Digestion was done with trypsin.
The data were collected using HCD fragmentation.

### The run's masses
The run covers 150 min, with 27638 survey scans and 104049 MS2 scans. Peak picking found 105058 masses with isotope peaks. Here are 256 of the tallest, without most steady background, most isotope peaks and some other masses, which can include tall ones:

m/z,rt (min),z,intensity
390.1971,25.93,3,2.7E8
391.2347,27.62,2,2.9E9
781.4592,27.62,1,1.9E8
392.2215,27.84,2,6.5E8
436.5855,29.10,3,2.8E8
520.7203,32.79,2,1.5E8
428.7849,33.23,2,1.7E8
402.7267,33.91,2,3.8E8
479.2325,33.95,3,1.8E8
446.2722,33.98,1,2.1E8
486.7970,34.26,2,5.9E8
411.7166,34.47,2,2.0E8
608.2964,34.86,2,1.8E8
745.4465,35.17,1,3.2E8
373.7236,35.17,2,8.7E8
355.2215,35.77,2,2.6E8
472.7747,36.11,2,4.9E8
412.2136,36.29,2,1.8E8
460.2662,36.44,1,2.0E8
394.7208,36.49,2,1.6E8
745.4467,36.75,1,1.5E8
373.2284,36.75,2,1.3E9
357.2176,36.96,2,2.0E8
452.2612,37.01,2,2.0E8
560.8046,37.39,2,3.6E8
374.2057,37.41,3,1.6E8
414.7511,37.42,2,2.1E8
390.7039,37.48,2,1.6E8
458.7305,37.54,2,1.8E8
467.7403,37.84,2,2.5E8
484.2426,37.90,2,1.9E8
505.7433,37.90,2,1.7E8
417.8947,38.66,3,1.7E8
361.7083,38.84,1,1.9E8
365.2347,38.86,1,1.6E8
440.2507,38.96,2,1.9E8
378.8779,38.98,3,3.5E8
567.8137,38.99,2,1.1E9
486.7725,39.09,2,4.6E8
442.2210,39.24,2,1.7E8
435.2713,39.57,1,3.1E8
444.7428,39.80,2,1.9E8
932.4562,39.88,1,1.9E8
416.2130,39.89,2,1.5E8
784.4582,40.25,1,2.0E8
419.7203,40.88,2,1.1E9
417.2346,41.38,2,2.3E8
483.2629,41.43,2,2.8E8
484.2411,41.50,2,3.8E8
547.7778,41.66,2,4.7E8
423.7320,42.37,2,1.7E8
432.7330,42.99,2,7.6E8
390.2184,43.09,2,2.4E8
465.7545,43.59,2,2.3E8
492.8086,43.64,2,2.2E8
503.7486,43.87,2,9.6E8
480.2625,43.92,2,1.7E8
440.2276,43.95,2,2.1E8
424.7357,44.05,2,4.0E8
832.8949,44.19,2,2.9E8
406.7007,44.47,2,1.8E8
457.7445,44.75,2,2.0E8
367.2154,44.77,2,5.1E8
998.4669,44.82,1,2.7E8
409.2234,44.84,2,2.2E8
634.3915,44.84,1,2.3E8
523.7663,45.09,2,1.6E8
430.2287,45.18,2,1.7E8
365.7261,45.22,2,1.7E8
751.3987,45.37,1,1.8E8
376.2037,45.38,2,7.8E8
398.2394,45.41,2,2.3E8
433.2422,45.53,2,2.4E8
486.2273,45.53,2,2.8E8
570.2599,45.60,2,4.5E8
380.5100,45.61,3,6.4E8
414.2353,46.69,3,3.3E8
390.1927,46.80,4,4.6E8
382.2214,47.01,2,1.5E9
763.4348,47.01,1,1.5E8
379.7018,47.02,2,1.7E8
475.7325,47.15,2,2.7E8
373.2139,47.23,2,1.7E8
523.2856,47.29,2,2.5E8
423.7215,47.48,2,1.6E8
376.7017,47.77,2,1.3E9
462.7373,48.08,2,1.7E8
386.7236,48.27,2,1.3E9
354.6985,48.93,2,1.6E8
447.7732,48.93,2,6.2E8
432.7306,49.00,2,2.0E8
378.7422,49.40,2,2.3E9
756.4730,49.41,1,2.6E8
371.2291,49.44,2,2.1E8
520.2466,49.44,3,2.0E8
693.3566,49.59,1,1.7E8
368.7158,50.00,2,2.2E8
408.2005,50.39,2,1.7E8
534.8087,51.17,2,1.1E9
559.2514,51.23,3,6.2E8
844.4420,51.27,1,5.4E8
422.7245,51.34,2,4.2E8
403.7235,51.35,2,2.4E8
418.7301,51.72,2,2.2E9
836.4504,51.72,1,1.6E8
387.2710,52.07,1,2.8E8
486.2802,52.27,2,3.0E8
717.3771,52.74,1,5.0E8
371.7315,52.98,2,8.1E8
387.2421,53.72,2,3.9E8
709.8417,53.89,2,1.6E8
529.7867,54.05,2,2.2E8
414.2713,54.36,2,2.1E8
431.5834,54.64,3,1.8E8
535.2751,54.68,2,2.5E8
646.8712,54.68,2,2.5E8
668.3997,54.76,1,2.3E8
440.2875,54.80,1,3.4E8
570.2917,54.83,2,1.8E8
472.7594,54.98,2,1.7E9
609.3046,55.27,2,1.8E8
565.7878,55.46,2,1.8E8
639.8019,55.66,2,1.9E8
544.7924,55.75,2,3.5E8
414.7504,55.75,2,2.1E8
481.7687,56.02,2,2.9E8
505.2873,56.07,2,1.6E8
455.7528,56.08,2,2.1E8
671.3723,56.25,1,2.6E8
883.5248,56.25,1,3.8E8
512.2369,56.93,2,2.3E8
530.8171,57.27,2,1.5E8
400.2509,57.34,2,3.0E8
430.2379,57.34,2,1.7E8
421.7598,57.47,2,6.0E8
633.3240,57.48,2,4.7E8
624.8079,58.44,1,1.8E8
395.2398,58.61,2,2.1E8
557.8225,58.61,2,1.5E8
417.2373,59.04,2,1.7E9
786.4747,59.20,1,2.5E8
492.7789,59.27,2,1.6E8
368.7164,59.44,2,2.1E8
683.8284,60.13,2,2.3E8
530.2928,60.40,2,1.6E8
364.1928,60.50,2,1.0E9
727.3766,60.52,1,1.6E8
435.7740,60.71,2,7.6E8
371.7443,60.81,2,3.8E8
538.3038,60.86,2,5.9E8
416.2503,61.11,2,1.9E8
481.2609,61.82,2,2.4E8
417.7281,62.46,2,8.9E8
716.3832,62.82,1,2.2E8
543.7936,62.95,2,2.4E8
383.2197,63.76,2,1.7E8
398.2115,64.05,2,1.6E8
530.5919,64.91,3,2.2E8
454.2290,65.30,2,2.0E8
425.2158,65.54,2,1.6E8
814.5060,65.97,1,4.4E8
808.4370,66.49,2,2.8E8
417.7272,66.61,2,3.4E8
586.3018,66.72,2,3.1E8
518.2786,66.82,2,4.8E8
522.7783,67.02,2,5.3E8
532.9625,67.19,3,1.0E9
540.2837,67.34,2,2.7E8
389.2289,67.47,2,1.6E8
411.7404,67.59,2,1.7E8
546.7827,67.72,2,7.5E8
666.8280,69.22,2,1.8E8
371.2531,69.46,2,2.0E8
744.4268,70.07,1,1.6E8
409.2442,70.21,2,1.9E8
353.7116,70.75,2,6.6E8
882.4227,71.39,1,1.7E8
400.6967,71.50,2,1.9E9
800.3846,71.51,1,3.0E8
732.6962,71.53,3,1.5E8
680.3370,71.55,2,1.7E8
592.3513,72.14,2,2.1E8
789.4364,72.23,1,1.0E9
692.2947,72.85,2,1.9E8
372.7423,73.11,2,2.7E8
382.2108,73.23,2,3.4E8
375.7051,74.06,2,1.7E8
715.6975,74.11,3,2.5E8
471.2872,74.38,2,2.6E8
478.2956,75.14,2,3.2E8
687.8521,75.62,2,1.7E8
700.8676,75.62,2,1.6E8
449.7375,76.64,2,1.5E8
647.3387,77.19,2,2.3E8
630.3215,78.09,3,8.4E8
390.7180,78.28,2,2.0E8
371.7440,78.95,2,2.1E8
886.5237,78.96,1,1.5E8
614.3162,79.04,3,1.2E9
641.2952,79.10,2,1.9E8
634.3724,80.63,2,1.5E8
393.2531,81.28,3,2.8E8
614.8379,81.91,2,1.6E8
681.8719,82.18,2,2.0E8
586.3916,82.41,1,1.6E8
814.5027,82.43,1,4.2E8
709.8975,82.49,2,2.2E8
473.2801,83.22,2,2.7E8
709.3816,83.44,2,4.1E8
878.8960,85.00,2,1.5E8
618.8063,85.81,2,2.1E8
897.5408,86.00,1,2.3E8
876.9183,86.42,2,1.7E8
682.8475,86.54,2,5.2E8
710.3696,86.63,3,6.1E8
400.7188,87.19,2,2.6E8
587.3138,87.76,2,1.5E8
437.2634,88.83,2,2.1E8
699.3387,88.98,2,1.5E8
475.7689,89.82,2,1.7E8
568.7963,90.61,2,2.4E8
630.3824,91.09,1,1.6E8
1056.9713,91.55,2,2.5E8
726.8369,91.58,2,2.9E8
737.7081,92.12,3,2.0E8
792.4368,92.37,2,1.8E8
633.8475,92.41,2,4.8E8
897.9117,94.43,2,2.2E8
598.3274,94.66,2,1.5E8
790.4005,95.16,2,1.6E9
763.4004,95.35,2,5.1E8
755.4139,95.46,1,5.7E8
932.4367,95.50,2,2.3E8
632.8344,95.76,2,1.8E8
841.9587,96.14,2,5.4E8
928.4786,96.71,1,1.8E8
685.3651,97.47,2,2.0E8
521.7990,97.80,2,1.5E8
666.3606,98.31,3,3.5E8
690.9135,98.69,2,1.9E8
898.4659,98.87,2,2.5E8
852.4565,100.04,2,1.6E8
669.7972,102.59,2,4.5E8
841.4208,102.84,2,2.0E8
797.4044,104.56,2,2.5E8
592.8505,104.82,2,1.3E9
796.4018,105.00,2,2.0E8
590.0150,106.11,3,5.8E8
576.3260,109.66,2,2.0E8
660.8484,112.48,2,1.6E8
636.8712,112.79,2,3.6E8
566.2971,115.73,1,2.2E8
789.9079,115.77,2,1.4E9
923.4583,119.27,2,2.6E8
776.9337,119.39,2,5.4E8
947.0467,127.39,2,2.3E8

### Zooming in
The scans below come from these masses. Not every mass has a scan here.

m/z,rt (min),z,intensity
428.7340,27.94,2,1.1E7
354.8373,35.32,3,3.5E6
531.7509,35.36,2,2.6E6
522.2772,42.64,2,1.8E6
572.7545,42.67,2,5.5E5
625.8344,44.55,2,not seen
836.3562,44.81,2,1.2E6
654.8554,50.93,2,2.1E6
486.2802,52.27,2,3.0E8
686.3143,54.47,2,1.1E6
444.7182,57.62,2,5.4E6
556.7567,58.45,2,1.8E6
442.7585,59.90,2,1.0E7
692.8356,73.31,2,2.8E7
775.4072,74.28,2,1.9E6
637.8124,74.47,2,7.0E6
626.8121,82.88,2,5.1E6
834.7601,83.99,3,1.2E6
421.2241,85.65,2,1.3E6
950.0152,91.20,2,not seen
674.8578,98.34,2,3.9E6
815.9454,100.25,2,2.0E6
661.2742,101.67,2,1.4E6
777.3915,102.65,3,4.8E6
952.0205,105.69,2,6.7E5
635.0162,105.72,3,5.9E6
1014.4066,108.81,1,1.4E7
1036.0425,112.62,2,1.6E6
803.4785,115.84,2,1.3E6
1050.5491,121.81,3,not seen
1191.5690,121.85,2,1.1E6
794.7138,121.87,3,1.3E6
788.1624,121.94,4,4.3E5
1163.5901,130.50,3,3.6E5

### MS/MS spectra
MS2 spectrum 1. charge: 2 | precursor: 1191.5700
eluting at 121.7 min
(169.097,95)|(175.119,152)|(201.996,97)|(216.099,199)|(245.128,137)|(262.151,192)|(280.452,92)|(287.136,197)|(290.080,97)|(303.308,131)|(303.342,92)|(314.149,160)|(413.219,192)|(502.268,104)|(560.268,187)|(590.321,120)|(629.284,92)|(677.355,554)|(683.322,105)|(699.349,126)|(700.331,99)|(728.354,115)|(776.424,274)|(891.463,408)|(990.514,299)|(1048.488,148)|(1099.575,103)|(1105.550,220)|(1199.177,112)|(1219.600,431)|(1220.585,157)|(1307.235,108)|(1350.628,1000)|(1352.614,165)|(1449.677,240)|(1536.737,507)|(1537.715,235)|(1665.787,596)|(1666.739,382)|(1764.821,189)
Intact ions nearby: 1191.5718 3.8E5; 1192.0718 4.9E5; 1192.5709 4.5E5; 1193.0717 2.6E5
Putative peptide: TNAPFSVESVMNDVDVSSQLSR, probability 0.99
Ions assigned: 1350.63 y12, 1665.79 y15, 677.36 y6, 1536.74 y14, 1219.60 y11, 891.46 y8, 990.51 y9, 776.42 y7, 1449.68 y13, 1105.55 y10, 216.10 b2, 287.14 b3, 262.15 y2, 1764.82 y16, 560.27 internal-PFSVE, 175.12 y1, 1048.49 y19++, 245.13 y2-NH3, 699.35 b7-H2O, 590.32 y5, 700.33 b7-NH3, 169.10 internal-AP

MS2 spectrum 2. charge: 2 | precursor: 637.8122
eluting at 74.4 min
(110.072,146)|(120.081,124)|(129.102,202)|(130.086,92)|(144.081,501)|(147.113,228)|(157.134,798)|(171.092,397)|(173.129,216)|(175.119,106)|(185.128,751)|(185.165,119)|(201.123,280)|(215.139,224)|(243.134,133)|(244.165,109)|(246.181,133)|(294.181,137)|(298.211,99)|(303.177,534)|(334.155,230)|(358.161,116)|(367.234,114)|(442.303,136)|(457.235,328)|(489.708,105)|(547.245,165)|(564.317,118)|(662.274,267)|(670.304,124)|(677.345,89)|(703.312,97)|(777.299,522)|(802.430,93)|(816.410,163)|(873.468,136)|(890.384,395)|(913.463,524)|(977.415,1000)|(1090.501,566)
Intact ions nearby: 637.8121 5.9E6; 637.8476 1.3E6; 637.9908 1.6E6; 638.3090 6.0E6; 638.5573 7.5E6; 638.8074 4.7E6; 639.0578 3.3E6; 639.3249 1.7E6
Putative peptide: AILSIDDDEQR, probability 0.55 or AILISDDDEQR, probability 0.20 or another sequence or form, probability 0.25
Ions assigned for the leading candidate: 977.42 y8, 157.13 a2, 185.13 b2, 1090.50 y9, 303.18 y2, 777.30 y6, 890.38 y7, 201.12 internal-LS, 662.27 y5, 173.13 internal-LS-CO, 547.25 y4, 367.23 b4-H2O, 175.12 y1, 298.21 b3

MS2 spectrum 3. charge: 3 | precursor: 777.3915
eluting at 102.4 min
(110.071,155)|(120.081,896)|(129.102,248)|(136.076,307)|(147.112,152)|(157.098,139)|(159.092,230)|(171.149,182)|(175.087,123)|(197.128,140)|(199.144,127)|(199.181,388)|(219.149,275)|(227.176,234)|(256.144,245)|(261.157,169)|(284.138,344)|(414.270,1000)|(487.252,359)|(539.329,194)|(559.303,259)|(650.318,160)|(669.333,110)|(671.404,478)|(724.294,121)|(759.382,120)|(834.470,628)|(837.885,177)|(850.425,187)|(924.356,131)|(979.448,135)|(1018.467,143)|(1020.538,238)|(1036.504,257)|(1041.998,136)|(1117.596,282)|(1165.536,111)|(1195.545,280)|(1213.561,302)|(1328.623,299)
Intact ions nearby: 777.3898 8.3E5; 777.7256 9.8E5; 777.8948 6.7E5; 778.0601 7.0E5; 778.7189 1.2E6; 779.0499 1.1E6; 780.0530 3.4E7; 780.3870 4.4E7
Putative peptide: VGVGAQHSQDFSPWYGSIPGLK, probability 0.90
Ions assigned: 414.27 y4, 120.08 imm(F), 834.47 y8, 671.40 y7, 284.14 internal-PW, 136.08 imm(Y), 1213.56 b12, 1117.60 y10, 1195.55 b12-H2O, 559.30 y10++, 129.10 a2, 256.14 internal-PW-CO, 1020.54 y9, 159.09 imm(W), 110.07 imm(H), 147.11 y1, 157.10 b2, 979.45 b10

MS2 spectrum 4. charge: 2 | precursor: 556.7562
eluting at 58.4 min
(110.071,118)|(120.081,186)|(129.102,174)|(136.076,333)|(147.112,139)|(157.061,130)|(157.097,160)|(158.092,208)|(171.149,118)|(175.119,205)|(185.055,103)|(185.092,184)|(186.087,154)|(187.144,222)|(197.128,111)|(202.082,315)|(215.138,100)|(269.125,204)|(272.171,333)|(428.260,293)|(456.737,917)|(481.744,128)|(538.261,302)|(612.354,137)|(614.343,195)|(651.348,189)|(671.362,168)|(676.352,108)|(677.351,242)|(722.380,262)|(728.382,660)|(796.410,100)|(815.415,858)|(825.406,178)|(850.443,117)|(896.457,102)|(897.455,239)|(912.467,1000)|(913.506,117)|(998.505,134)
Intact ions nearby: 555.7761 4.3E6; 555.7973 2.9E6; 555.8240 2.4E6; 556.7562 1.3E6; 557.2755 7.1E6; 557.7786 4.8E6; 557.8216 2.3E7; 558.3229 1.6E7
Putative peptide: M[Oxidation]DQAISFER, probability 0.90
Ions assigned: 538.26 y4, 722.38 y6, 158.09 y1-NH3, 175.12 y1, 651.35 y5, 120.08 imm(F), 850.44 y7

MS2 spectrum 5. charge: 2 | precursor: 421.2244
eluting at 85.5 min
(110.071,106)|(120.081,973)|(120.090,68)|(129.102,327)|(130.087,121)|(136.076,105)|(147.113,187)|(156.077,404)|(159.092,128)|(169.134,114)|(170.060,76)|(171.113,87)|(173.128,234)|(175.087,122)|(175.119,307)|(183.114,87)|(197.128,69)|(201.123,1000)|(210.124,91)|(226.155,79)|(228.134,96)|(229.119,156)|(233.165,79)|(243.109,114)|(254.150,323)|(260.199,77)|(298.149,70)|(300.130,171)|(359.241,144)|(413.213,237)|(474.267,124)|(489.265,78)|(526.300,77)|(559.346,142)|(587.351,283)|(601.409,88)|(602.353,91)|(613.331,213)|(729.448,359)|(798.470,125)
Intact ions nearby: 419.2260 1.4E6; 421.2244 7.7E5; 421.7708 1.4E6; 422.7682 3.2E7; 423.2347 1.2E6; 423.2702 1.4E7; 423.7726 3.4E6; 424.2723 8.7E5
Putative peptide: DLSLLGSH, probability 0.99
Ions assigned: 201.12 a2, 156.08 y1, 413.21 y4, 613.33 y6, 300.13 y3, 229.12 b2, 243.11 y2, 110.07 imm(H), 526.30 y5

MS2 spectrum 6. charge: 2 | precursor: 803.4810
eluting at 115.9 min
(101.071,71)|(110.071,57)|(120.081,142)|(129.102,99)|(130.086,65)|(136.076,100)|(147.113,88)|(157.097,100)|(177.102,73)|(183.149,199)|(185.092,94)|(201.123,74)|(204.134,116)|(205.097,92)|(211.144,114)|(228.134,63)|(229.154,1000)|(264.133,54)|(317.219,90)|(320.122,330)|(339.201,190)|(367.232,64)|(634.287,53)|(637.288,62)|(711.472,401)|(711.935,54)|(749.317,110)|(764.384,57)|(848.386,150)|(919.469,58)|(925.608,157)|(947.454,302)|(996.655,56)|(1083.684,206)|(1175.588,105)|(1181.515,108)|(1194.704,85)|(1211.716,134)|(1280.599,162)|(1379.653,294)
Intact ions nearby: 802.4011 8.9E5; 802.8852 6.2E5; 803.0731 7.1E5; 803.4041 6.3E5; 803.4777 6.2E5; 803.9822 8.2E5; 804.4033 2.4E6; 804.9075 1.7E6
Putative peptide: PSPIQSATIPIALLGK, probability 0.99
Ions assigned: 711.47 y7, 1083.68 y11, 339.20 internal-PIQ, 925.61 y9, 204.13 y2, 157.10 a2, 129.10 y1-H2O, 185.09 b2, 317.22 y3, 147.11 y1, 1194.70 y12-NH3, 101.07 imm(Q), 130.09 y1-NH3, 764.38 b8-H2O, 996.66 y10, 264.13 b3-H2O

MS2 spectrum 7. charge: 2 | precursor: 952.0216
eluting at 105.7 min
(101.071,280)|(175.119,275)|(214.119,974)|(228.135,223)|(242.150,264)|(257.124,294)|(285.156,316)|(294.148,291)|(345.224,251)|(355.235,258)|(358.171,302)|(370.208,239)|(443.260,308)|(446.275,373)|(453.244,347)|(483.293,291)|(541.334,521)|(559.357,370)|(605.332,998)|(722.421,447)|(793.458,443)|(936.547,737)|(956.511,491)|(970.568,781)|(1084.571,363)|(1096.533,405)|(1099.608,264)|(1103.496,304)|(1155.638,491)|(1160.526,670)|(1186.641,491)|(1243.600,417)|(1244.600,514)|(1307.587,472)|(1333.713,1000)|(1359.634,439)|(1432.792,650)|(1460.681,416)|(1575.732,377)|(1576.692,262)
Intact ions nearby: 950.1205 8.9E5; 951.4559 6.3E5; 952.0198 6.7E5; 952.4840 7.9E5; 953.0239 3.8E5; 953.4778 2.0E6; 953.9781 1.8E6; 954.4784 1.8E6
Putative peptide: SVNGLVFSYPIVETIHK, probability 0.90
Ions assigned: 1333.71 y11, 936.55 y8, 1186.64 y10, 453.24 b5-H2O, 285.16 internal-NGL, 358.17 b4, 1099.61 y9

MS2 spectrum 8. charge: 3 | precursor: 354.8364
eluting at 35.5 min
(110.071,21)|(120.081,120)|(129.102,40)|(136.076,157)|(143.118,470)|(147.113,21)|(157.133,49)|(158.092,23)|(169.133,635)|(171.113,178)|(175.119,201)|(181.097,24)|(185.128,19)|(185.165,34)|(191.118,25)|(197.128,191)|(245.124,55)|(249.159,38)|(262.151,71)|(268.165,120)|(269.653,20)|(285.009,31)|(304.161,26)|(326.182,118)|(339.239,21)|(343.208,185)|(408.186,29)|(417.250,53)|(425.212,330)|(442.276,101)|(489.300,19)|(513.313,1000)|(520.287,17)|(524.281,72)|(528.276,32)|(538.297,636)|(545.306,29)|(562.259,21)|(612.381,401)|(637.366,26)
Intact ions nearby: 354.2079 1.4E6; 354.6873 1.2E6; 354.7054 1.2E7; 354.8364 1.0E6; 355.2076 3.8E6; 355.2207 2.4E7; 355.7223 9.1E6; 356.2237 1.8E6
Putative peptide: DNRPEFER, probability 0.90
Ions assigned: 175.12 y1, 120.08 imm(F), 304.16 y2, 158.09 y1-NH3, 562.26 y4-H2O

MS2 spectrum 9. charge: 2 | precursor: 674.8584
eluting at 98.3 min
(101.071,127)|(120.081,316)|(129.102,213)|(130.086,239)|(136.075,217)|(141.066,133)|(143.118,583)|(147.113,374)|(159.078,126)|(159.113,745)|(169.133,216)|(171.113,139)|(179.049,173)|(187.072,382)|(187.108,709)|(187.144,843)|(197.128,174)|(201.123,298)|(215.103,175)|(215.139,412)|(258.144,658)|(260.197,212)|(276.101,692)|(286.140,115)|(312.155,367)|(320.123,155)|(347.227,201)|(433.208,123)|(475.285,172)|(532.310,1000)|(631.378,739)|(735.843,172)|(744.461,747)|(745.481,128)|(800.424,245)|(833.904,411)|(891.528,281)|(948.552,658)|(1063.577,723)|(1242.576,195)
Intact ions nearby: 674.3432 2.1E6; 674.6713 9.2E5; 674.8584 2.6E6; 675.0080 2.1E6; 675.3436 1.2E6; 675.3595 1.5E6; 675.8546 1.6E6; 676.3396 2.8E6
Putative peptide: ADVDGFLVGGASLK, probability 0.99
Ions assigned: 532.31 y6, 744.46 y8, 631.38 y7, 1063.58 y11, 187.11 internal-DV-CO, 948.55 y10, 258.14 a3, 187.07 b2, 147.11 y1, 120.08 imm(F), 201.12 internal-SL, 891.53 y9, 130.09 y1-NH3, 129.10 y1-H2O, 260.20 y2, 347.23 y3, 215.10 internal-DV, 475.29 y5, 320.12 internal-DGF, 159.08 a2, 433.21 internal-DGFL, 286.14 b3

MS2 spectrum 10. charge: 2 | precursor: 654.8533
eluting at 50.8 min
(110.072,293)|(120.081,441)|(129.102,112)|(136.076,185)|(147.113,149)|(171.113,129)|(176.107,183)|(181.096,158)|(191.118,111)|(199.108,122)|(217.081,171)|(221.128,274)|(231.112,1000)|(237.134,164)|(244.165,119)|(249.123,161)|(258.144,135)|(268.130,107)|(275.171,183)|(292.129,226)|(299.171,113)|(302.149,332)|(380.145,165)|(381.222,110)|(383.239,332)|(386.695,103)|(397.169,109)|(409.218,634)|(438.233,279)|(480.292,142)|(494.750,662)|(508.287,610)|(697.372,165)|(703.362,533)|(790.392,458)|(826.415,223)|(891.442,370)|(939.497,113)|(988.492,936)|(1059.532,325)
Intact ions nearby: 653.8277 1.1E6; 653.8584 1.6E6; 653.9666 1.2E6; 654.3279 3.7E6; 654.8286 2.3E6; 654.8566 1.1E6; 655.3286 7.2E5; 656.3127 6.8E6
Putative peptide: IGQANKVM[Oxidation]IYR, probability 0.35 or TPSASPRHGRSR, probability 0.10 or another sequence or form, probability 0.55
Ions assigned for the leading candidate: 136.08 imm(Y), 697.37 y5, 171.11 b2, 299.17 b3, 939.50 y7

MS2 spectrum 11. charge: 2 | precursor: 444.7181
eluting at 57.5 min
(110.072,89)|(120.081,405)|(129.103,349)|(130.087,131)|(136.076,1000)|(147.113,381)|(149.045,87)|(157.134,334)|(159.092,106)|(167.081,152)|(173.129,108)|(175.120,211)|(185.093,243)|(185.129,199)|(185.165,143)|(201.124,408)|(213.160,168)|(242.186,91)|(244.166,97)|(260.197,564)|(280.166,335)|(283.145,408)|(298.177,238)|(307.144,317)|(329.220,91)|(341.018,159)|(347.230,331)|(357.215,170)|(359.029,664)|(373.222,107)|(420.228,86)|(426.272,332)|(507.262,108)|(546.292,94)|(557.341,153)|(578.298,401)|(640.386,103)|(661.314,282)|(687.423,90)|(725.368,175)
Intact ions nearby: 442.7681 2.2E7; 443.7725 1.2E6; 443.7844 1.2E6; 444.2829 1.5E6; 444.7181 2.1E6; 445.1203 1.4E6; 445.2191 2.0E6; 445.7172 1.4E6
Putative peptide: YFASLC[Carbamidomethyl]K, probability 0.99
Ions assigned: 136.08 imm(Y), 283.15 a2, 120.08 imm(F), 578.30 y5, 147.11 y1, 129.10 y1-H2O, 307.14 y2, 725.37 y6, 130.09 y1-NH3, 507.26 y4, 420.23 y3

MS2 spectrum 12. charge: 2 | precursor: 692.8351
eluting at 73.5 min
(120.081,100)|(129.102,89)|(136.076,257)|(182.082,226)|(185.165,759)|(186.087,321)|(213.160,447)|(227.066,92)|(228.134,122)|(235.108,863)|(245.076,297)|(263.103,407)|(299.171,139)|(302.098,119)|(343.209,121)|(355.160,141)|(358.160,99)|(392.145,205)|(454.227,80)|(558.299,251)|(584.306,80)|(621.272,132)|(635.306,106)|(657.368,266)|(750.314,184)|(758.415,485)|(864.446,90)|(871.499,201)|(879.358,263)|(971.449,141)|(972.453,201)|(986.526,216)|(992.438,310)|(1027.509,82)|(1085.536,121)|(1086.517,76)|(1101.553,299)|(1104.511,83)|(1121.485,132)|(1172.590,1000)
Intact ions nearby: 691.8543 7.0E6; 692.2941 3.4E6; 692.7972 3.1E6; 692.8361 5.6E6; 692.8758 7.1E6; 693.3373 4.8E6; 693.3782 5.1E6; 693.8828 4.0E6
Putative peptide: EDLYTKPEQVY, probability 0.90
Ions assigned: 245.08 b2, 136.08 imm(Y), 182.08 y1, 635.31 y5, 358.16 b3, 227.07 b2-H2O, 864.45 y7, 1104.51 b9, 1027.51 y8, 1086.52 b9-H2O

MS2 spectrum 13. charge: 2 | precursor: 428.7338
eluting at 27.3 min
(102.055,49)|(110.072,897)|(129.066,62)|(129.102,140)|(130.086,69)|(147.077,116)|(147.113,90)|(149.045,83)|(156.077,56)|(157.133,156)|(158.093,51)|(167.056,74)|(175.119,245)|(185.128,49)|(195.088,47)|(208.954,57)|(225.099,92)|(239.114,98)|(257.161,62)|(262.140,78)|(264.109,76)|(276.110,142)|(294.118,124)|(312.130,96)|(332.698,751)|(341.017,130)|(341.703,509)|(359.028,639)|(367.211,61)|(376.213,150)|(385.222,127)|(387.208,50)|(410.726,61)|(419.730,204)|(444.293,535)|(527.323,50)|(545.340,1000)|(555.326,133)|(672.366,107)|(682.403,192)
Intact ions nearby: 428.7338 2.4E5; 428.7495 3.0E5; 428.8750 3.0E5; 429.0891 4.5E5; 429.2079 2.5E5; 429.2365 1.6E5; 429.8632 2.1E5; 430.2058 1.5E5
Putative peptide: SSHTGLVR, probability 0.99
Ions assigned: 545.34 y5, 110.07 imm(H), 332.70 y6-H2O++, 444.29 y4, 341.70 y6++, 175.12 y1, 419.73 parent-H2O++, 682.40 y6, 376.21 y7-H2O++, 385.22 y7++, 294.12 b3-H2O, 147.08 a2, 239.11 internal-HT, 312.13 b3, 225.10 internal-SH, 257.16 y2-NH3, 158.09 y1-NH3

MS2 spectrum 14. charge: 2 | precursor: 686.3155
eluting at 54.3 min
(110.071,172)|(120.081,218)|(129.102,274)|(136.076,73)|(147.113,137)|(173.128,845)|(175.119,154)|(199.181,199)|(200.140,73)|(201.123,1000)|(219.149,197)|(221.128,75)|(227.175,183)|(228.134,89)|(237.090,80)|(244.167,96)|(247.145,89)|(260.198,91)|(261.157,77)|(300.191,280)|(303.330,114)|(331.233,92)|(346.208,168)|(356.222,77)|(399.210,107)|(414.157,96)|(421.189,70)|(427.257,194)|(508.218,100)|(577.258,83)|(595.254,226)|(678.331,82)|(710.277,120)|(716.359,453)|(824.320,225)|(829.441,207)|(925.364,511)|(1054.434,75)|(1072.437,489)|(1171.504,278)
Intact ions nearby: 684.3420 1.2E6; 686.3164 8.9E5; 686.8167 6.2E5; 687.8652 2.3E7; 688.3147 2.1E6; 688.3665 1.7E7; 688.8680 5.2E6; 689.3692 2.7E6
Putative peptide: SIVFTNDSSC[Carbamidomethyl]NK, probability 0.99
Ions assigned: 201.12 b2, 173.13 a2, 925.36 y8, 1072.44 y9, 300.19 b3, 1171.50 y10, 129.10 y1-H2O, 595.25 y5, 824.32 y7, 120.08 imm(F), 219.15 internal-VF-CO, 147.11 y1, 710.28 y6, 508.22 y4, 247.15 internal-VF, 261.16 y2, 1054.43 y9-H2O, 421.19 y3

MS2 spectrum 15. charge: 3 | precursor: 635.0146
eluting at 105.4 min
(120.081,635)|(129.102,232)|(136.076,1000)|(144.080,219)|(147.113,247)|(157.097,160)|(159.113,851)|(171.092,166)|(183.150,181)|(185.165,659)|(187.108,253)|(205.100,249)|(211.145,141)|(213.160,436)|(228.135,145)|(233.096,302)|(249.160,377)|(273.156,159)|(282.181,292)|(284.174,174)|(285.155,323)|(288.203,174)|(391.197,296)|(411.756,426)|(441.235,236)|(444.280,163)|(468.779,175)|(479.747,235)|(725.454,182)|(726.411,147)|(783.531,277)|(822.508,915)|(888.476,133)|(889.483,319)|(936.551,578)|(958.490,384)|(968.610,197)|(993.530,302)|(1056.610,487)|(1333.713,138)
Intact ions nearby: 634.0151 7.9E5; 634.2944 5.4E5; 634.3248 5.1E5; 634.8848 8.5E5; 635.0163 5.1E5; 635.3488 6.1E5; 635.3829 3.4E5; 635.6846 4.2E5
Putative peptide: SVNGLVFSYPIVETIHK, probability 0.90
Ions assigned: 136.08 imm(Y), 159.11 a2, 120.08 imm(F), 936.55 y8, 285.16 internal-NGL, 187.11 b2, 147.11 y1, 129.10 y1-H2O, 468.78 y8++, 284.17 y2, 273.16 a3, 726.41 y6, 1333.71 y11

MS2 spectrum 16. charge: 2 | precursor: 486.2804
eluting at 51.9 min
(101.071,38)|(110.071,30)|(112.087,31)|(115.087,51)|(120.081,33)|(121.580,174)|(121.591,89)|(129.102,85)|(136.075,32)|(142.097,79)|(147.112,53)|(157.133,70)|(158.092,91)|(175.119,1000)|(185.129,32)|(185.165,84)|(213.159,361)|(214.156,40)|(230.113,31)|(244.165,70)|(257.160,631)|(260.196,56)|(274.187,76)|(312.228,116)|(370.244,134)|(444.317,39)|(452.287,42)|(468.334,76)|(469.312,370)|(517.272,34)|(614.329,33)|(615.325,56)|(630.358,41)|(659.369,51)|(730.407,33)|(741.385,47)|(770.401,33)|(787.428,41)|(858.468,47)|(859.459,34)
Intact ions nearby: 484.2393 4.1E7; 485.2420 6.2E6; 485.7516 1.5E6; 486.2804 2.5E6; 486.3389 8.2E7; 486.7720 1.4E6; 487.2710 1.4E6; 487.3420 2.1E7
Putative peptide: no reliable match

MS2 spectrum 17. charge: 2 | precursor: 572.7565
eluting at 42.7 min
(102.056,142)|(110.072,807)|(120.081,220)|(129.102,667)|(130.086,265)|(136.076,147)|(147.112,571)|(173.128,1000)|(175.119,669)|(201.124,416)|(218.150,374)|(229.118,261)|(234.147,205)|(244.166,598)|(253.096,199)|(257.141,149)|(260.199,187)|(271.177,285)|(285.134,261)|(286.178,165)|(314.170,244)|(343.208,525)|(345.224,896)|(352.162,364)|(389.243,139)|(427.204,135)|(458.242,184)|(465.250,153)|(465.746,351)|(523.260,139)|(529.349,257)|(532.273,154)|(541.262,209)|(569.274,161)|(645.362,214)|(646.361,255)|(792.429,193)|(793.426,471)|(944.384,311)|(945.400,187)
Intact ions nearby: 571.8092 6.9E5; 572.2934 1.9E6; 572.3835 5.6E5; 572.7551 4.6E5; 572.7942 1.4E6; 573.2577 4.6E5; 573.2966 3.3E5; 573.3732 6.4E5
Putative peptide: SLSTDYEDSK, probability 0.55 or another sequence or form, probability 0.45
Ions assigned: 173.13 a2, 129.10 y1-H2O, 147.11 y1, 201.12 b2, 944.38 y8, 130.09 y1-NH3, 234.15 y2, 136.08 imm(Y), 102.06 imm(E)

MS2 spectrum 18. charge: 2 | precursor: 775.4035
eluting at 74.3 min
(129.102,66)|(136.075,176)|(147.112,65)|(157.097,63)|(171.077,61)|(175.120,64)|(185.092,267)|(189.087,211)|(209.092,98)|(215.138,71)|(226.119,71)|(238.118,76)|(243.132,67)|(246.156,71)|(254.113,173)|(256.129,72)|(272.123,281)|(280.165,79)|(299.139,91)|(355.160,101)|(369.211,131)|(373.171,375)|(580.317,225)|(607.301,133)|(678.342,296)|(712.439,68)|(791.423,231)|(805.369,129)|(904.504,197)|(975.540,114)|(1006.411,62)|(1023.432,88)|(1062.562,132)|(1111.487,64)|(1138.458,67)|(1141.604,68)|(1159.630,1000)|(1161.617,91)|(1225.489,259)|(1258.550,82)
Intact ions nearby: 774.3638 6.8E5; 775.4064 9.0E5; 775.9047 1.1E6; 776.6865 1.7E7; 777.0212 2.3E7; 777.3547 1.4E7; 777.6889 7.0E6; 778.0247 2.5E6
Putative peptide: STTTPSALIANATSSK, probability 0.99
Ions assigned: 1159.63 y12, 373.17 b4-H2O, 678.34 y7, 272.12 b3-H2O, 185.09 internal-PS, 791.42 y8, 580.32 y12++, 189.09 b2, 904.50 y9, 607.30 y6, 1062.56 y11, 369.21 internal-PSAL, 975.54 y10, 238.12 internal-PSA-H2O, 256.13 internal-PSA, 1141.60 y12-H2O, 129.10 y1-H2O, 147.11 y1, 157.10 internal-PS-CO, 171.08 b2-H2O

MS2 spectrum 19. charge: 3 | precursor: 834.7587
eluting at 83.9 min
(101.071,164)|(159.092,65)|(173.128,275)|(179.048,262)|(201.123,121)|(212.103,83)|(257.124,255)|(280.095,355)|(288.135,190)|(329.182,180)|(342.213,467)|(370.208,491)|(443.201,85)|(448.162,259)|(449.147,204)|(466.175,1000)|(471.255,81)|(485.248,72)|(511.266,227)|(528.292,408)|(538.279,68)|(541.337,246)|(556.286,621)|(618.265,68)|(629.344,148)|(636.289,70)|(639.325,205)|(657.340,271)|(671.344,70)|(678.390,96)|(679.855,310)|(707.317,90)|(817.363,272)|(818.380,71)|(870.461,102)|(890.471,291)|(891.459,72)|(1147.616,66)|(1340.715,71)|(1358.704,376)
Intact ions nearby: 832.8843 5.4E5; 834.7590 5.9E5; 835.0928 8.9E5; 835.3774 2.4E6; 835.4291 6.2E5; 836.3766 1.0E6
Putative peptide: TVQVNM[Oxidation]GELGVPNGSLPDHPPTVK, probability 0.90
Ions assigned: 1358.70 y13, 679.86 y13++, 890.47 y8, 173.13 a2, 541.34 y5, 329.18 b3, 101.07 imm(Q), 201.12 b2, 678.39 y6, 671.34 y13-NH3++, 1147.62 y11

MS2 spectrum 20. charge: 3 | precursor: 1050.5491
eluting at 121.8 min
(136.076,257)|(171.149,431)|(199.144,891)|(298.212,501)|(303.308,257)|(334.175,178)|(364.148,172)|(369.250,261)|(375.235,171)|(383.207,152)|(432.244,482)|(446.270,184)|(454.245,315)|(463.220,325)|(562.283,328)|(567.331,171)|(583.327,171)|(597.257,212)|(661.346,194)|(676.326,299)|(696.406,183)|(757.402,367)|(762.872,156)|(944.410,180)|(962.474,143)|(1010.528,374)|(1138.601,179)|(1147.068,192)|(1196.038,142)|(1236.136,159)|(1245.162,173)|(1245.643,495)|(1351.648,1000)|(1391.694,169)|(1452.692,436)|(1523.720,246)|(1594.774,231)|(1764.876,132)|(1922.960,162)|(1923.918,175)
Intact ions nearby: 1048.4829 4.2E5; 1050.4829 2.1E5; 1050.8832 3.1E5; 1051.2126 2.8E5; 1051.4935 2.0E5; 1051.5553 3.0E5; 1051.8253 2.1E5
Putative peptide: VVVAYEPVWAIGTGLAATPEDAQDIHASIR, probability 0.99
Ions assigned: 1351.65 y12, 199.14 b2, 298.21 b3, 1452.69 y13, 171.15 a2, 1010.53 y9, 454.25 internal-PVWA, 676.33 y12++, 369.25 b4, 136.08 imm(Y), 1523.72 y14, 1594.77 y15, 661.35 b6, 1147.07 y22++, 446.27 y4, 696.41 y6, 334.18 internal-VAY, 1245.16 y24++, 364.15 internal-AYE, 375.24 y3, 583.33 y5, 1922.96 y19, 1236.14 y24-H2O++, 383.21 internal-PVW, 1764.88 y17

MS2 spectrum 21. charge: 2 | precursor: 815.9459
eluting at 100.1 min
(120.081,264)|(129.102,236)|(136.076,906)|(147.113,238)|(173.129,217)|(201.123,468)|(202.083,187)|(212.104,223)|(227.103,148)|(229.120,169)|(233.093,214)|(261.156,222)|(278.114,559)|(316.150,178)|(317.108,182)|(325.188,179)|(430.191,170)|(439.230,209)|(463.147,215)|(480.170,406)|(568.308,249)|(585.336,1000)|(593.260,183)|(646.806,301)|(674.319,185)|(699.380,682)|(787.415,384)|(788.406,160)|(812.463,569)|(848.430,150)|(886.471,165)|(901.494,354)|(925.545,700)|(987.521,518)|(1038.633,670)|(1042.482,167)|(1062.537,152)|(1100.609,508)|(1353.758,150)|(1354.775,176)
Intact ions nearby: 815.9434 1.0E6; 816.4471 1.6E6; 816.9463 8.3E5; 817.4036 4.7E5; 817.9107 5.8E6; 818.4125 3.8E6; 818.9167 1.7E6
Putative peptide: YNSDILLINPNLNK, probability 0.99
Ions assigned: 585.34 y5, 136.08 imm(Y), 925.55 y8, 699.38 y6, 1038.63 y9, 812.46 y7, 278.11 b2, 201.12 internal-DI-CO, 480.17 b4, 568.31 y5-NH3, 147.11 y1, 129.10 y1-H2O, 212.10 internal-NP, 261.16 y2, 463.15 b4-NH3, 439.23 internal-INPN, 202.08 internal-NS, 593.26 b5, 317.11 internal-NSD, 325.19 internal-INP, 316.15 internal-SDI, 430.19 internal-NSDI, 229.12 internal-DI

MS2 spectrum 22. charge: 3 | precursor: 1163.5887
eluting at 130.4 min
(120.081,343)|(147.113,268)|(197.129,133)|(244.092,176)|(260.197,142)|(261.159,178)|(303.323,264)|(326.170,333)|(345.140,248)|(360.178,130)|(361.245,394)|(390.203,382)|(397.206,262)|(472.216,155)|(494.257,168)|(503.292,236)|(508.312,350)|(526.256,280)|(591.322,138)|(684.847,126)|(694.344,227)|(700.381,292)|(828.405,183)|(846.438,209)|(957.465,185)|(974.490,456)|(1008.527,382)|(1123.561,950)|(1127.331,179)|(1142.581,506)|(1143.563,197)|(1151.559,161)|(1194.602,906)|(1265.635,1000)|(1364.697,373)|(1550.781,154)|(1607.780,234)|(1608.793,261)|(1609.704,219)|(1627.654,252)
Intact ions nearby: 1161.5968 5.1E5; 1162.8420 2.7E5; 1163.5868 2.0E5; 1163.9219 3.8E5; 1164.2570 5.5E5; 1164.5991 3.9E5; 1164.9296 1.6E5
Putative peptide: FIELSQQQPAPVEAEITGGEVAAN[Deamidated]GDNTLFTIK, probability 0.98
Ions assigned: 1265.64 y12, 1123.56 y10, 1194.60 y11, 1142.58 b10, 974.49 b8, 361.25 y3, 390.20 b3, 1008.53 y9, 1364.70 y13, 508.31 y4, 120.08 imm(F), 326.17 internal-PVE, 147.11 y1, 397.21 internal-APVE, 1608.79 y16 iso1, 345.14 internal-TGGE, 503.29 b4, 1607.78 y16, 846.44 b7, 957.47 b8-NH3, 261.16 b2, 244.09 internal-GGE, 494.26 internal-PAPVE, 472.22 internal-SQQQ, 1550.78 y15, 260.20 y2, 197.13 internal-PV

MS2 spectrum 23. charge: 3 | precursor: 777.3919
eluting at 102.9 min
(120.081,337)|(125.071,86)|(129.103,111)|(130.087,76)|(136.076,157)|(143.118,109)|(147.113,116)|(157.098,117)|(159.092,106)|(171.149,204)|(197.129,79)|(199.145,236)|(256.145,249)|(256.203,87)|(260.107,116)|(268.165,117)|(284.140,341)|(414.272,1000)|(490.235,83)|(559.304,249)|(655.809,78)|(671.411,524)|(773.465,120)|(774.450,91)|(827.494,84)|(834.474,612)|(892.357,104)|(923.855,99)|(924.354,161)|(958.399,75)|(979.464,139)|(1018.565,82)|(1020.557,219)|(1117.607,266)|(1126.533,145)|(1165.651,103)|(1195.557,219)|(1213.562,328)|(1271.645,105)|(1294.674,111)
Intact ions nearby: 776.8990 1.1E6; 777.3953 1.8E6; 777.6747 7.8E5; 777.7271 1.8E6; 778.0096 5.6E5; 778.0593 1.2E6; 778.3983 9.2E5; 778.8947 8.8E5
Same precursor as scan 3. Recurring here: scan 3's b12, y1, y4, y7, y8, y9, y10 and y10++.
Putative peptide: VGVGAQHSQDFSPWYGSIPGLK, probability 0.90
Ions assigned: 414.27 y4, 834.47 y8, 671.41 y7, 284.14 internal-PW, 120.08 imm(F), 1213.56 b12, 1117.61 y10, 256.15 internal-PW-CO, 559.30 y10++, 1195.56 b12-H2O, 1020.56 y9, 136.08 imm(Y), 1126.53 b11, 979.46 b10, 268.17 internal-IPG, 157.10 b2, 147.11 y1, 129.10 a2, 159.09 imm(W), 490.24 b10++, 655.81 b13++, 130.09 y1-NH3

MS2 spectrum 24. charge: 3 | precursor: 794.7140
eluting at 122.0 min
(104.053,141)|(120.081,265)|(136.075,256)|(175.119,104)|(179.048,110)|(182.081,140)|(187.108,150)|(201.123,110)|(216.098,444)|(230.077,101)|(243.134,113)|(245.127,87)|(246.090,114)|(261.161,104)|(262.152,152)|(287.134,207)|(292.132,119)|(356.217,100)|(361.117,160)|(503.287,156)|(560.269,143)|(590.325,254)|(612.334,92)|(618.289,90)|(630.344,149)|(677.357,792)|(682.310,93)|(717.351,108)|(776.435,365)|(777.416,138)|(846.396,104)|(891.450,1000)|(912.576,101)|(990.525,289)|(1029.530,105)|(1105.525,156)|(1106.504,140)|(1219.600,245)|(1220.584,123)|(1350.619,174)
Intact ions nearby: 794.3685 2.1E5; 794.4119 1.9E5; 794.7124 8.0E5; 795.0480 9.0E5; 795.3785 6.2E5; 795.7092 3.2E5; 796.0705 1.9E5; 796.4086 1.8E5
The same neutral mass as scan 1, at another charge and at about the same time. The peaks in common include scan 1's y2, y5, y6, y7, y8, y9, y11 and y12.
Putative peptide: TNAPFSVESVMNDVDVSSQLSR, probability 0.99
Ions assigned: 891.45 y8, 677.36 y6, 216.10 b2, 776.44 y7, 990.53 y9, 120.08 imm(F), 590.33 y5, 1219.60 y11, 287.13 b3, 1350.62 y12, 361.12 internal-MND, 503.29 y4, 262.15 y2, 187.11 internal-SV, 560.27 internal-PFSVE, 104.05 imm(M), 246.09 internal-MN, 201.12 internal-LS, 717.35 b7, 175.12 y1, 846.40 b8, 230.08 internal-ND, 618.29 b6, 245.13 y2-NH3

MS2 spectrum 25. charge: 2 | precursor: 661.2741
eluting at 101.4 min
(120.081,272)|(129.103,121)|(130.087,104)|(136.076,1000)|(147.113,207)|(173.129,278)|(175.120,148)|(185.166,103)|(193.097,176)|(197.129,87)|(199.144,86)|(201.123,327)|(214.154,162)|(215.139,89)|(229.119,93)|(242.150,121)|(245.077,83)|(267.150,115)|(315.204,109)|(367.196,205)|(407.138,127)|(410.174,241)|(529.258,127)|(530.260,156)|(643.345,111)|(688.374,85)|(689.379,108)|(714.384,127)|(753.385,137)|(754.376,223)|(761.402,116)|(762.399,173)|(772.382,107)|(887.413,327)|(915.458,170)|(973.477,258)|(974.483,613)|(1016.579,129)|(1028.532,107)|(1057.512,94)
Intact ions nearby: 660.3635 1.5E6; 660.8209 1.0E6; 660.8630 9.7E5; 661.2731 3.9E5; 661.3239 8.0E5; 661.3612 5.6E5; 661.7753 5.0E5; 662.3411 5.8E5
Putative peptide: C[Pyro-carbamidomethyl]AGYDELYGYK, probability 0.70 or another sequence or form, probability 0.30
Ions assigned: 136.08 imm(Y), 887.41 y7, 754.38 y6-H2O, 147.11 y1, 367.20 y3, 530.26 y4, 129.10 y1-H2O, 643.35 y5, 772.38 y6, 130.09 y1-NH3

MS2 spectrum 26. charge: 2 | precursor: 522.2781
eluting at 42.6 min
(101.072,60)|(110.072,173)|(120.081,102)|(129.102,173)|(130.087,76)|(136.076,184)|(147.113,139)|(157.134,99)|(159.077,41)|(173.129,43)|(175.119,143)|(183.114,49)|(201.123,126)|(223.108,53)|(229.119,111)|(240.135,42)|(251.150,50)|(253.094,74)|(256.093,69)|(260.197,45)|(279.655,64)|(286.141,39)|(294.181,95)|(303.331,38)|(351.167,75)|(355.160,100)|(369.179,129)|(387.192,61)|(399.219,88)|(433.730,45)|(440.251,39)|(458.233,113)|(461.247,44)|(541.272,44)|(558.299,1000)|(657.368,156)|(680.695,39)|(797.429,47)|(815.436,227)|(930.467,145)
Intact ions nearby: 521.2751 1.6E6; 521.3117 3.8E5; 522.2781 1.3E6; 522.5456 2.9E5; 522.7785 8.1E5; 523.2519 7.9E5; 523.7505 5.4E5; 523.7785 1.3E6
Putative peptide: LDGTVPSAQR, probability 0.99
Ions assigned: 558.30 y5, 815.44 y8, 657.37 y6, 930.47 y9, 175.12 y1, 369.18 b4-H2O, 201.12 a2, 229.12 b2, 399.22 y8-H2O++, 279.66 y5++, 387.19 b4, 101.07 imm(Q), 797.43 y8-H2O, 541.27 y5-NH3, 461.25 y4, 159.08 internal-GT, 286.14 b3

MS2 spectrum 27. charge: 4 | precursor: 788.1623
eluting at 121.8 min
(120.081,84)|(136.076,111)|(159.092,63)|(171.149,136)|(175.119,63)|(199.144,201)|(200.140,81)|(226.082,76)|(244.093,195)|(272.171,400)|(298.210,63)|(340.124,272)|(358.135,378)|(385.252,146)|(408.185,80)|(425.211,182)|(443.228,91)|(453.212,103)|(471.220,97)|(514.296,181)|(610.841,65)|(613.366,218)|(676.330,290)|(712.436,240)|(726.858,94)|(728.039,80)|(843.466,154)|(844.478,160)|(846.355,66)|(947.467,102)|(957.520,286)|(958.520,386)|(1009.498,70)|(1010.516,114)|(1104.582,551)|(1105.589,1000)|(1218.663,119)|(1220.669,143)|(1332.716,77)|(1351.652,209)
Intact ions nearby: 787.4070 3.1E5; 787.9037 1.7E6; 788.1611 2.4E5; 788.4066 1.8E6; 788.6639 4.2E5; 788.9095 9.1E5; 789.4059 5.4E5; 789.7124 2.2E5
Same neutral mass as scan 20, at another charge and at about the same time. The peaks in common include that scan's b2, b3, y12 and y12++.
Putative peptide: VVVAYEPVWAIGTGLAATPEDAQDIHASIR, probability 0.60 or another sequence or form, probability 0.40
Ions assigned: 676.33 y12++, 1351.65 y12, 199.14 b2, 514.30 b5-H2O, 171.15 a2, 136.08 imm(Y), 726.86 y13++, 159.09 imm(W), 175.12 y1, 298.21 b3

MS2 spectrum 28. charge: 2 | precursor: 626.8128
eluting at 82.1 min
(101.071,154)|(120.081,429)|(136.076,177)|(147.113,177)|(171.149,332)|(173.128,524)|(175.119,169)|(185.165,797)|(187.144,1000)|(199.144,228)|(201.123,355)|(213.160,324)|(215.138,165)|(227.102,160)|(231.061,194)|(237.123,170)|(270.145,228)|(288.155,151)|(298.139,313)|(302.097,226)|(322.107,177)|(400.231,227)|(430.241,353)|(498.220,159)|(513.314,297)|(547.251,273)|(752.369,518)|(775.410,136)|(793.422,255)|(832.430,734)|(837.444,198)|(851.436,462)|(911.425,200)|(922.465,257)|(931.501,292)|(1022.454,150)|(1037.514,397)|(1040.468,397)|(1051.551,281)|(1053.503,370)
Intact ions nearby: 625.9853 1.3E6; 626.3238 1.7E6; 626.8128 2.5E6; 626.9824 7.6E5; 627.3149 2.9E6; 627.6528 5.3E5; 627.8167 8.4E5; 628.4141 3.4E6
Putative peptide: not identified

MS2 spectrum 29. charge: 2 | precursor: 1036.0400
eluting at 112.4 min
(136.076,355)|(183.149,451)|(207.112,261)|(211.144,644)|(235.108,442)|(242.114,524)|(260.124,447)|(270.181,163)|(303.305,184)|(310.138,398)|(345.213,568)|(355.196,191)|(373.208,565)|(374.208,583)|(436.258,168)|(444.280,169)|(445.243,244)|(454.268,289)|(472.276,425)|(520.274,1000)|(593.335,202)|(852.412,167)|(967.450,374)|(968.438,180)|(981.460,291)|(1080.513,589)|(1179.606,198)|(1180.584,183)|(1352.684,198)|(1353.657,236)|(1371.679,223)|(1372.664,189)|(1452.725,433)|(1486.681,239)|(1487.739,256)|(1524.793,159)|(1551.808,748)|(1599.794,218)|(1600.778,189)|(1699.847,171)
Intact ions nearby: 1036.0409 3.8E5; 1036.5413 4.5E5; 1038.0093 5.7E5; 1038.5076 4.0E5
Putative peptide: TTGIVLDSGDGVTHVVPIYAG, probability 0.90
Ions assigned: 520.27 y5, 1551.81 b16, 211.14 internal-PI, 374.21 internal-PIY, 345.21 a4, 373.21 b4, 242.11 b3-H2O, 183.15 internal-PI-CO, 260.12 b3, 235.11 internal-YA, 1452.73 b15, 472.28 b5, 310.14 y3, 136.08 imm(Y), 454.27 b5-H2O, 207.11 internal-YA-CO, 445.24 internal-PIYA, 1353.66 b14, 1371.68 y14, 1599.79 y16, 355.20 b4-H2O, 444.28 a5, 270.18 internal-GIV

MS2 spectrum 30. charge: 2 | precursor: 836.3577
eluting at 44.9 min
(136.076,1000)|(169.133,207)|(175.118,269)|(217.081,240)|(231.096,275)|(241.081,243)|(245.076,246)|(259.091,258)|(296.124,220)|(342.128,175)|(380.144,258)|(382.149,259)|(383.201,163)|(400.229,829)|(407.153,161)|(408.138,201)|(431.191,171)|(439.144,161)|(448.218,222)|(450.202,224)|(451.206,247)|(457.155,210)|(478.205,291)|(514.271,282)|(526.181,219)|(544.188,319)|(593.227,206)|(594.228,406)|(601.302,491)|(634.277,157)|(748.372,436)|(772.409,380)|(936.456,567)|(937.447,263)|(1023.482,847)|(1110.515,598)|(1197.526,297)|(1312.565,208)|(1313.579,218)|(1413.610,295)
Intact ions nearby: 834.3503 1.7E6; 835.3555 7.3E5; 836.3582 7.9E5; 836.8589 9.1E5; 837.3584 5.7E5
Putative peptide: EETDSSSTSFSNPQR, probability 0.99
Ions assigned: 1023.48 y9, 400.23 y3, 1110.52 y10, 936.46 y8, 601.30 y5, 748.37 y6, 544.19 b5-H2O, 1197.53 y11, 1413.61 y13, 514.27 y4, 231.10 a2, 175.12 y1, 259.09 b2, 241.08 b2-H2O, 217.08 internal-TD, 1313.58 y12 iso1, 457.16 b4-H2O, 1312.57 y12, 342.13 b3-H2O, 383.20 y3-NH3

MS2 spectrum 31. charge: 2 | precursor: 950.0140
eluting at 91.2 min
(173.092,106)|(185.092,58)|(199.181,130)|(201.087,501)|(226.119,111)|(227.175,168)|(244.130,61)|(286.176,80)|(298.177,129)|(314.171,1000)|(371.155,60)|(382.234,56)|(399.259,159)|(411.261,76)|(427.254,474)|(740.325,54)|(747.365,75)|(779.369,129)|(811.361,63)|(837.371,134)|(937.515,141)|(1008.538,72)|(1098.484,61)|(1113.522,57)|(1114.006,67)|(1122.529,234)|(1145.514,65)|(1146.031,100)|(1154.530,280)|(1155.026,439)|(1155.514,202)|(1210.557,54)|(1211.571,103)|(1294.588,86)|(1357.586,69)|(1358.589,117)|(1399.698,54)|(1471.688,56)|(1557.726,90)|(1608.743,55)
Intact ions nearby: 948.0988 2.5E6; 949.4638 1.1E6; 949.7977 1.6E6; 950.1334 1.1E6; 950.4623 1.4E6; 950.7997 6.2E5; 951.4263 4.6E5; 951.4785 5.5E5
Putative peptide: LVSSIYEVAPGVLTEHGK, probability 0.60 or another sequence or form, probability 0.40
Ions assigned: 937.52 y9, 1008.54 y10, 1399.70 y13
Further peaks fit a co-eluting peptide: AEIIIPASDLSEHISTAGTEASGTSNM[Oxidation]K/3 at m/z 949.46, with 201.09 b2, 314.17 b3, 427.25 b4, 740.33 y7, 811.36 y8, 1357.59 y14

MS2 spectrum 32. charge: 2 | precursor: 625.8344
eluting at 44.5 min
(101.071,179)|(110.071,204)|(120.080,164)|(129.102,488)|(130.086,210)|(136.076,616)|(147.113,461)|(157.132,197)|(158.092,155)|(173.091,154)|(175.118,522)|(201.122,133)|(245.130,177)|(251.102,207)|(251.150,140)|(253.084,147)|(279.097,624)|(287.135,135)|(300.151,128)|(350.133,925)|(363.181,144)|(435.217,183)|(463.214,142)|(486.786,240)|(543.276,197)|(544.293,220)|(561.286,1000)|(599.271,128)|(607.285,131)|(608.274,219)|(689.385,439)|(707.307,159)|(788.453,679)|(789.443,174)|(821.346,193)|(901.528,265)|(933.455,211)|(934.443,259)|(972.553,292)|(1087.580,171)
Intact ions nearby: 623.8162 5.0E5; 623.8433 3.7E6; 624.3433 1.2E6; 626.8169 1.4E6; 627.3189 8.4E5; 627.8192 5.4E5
Putative peptide: YDAIVKPTTDK, probability 0.99
Ions assigned: 561.29 y5, 350.13 b3, 788.45 y7, 279.10 b2, 136.08 imm(Y), 129.10 y1-H2O, 147.11 y1, 689.39 y6, 972.55 y9, 901.53 y8, 486.79 y9++, 544.29 y10++, 130.09 y1-NH3, 251.10 a2, 543.28 y5-H2O, 1087.58 y10, 363.18 y3, 463.21 b4

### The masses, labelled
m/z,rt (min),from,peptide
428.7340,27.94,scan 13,SSHTGLVR
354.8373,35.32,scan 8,DNRPEFER
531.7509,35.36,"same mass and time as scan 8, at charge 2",DNRPEFER
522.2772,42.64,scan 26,LDGTVPSAQR
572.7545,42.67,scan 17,SLSTDYEDSK (uncertain)
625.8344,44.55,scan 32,YDAIVKPTTDK
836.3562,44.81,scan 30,EETDSSSTSFSNPQR
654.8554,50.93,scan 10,IGQANKVM[Oxidation]IYR (only a guess)
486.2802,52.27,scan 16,unknown
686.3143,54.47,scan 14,SIVFTNDSSC[Carbamidomethyl]NK
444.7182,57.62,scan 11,YFASLC[Carbamidomethyl]K
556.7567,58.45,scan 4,M[Oxidation]DQAISFER
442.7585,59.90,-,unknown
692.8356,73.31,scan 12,EDLYTKPEQVY
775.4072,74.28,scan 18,STTTPSALIANATSSK
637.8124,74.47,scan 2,AILSIDDDEQR (uncertain)
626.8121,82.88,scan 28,unknown
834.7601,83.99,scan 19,TVQVNM[Oxidation]GELGVPNGSLPDHPPTVK
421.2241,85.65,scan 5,DLSLLGSH
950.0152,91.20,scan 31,LVSSIYEVAPGVLTEHGK (uncertain)
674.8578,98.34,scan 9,ADVDGFLVGGASLK
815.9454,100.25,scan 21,YNSDILLINPNLNK
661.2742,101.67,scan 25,C[Pyro-carbamidomethyl]AGYDELYGYK (uncertain)
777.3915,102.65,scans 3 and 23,VGVGAQHSQDFSPWYGSIPGLK
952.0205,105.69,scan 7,SVNGLVFSYPIVETIHK
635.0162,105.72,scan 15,SVNGLVFSYPIVETIHK
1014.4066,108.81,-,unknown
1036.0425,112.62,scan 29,TTGIVLDSGDGVTHVVPIYAG
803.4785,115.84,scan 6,PSPIQSATIPIALLGK
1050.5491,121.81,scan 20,VVVAYEPVWAIGTGLAATPEDAQDIHASIR
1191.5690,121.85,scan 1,TNAPFSVESVMNDVDVSSQLSR
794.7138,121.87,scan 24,TNAPFSVESVMNDVDVSSQLSR
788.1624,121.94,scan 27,VVVAYEPVWAIGTGLAATPEDAQDIHASIR (uncertain)
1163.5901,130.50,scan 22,FIELSQQQPAPVEAEITGGEVAAN[Deamidated]GDNTLFTIK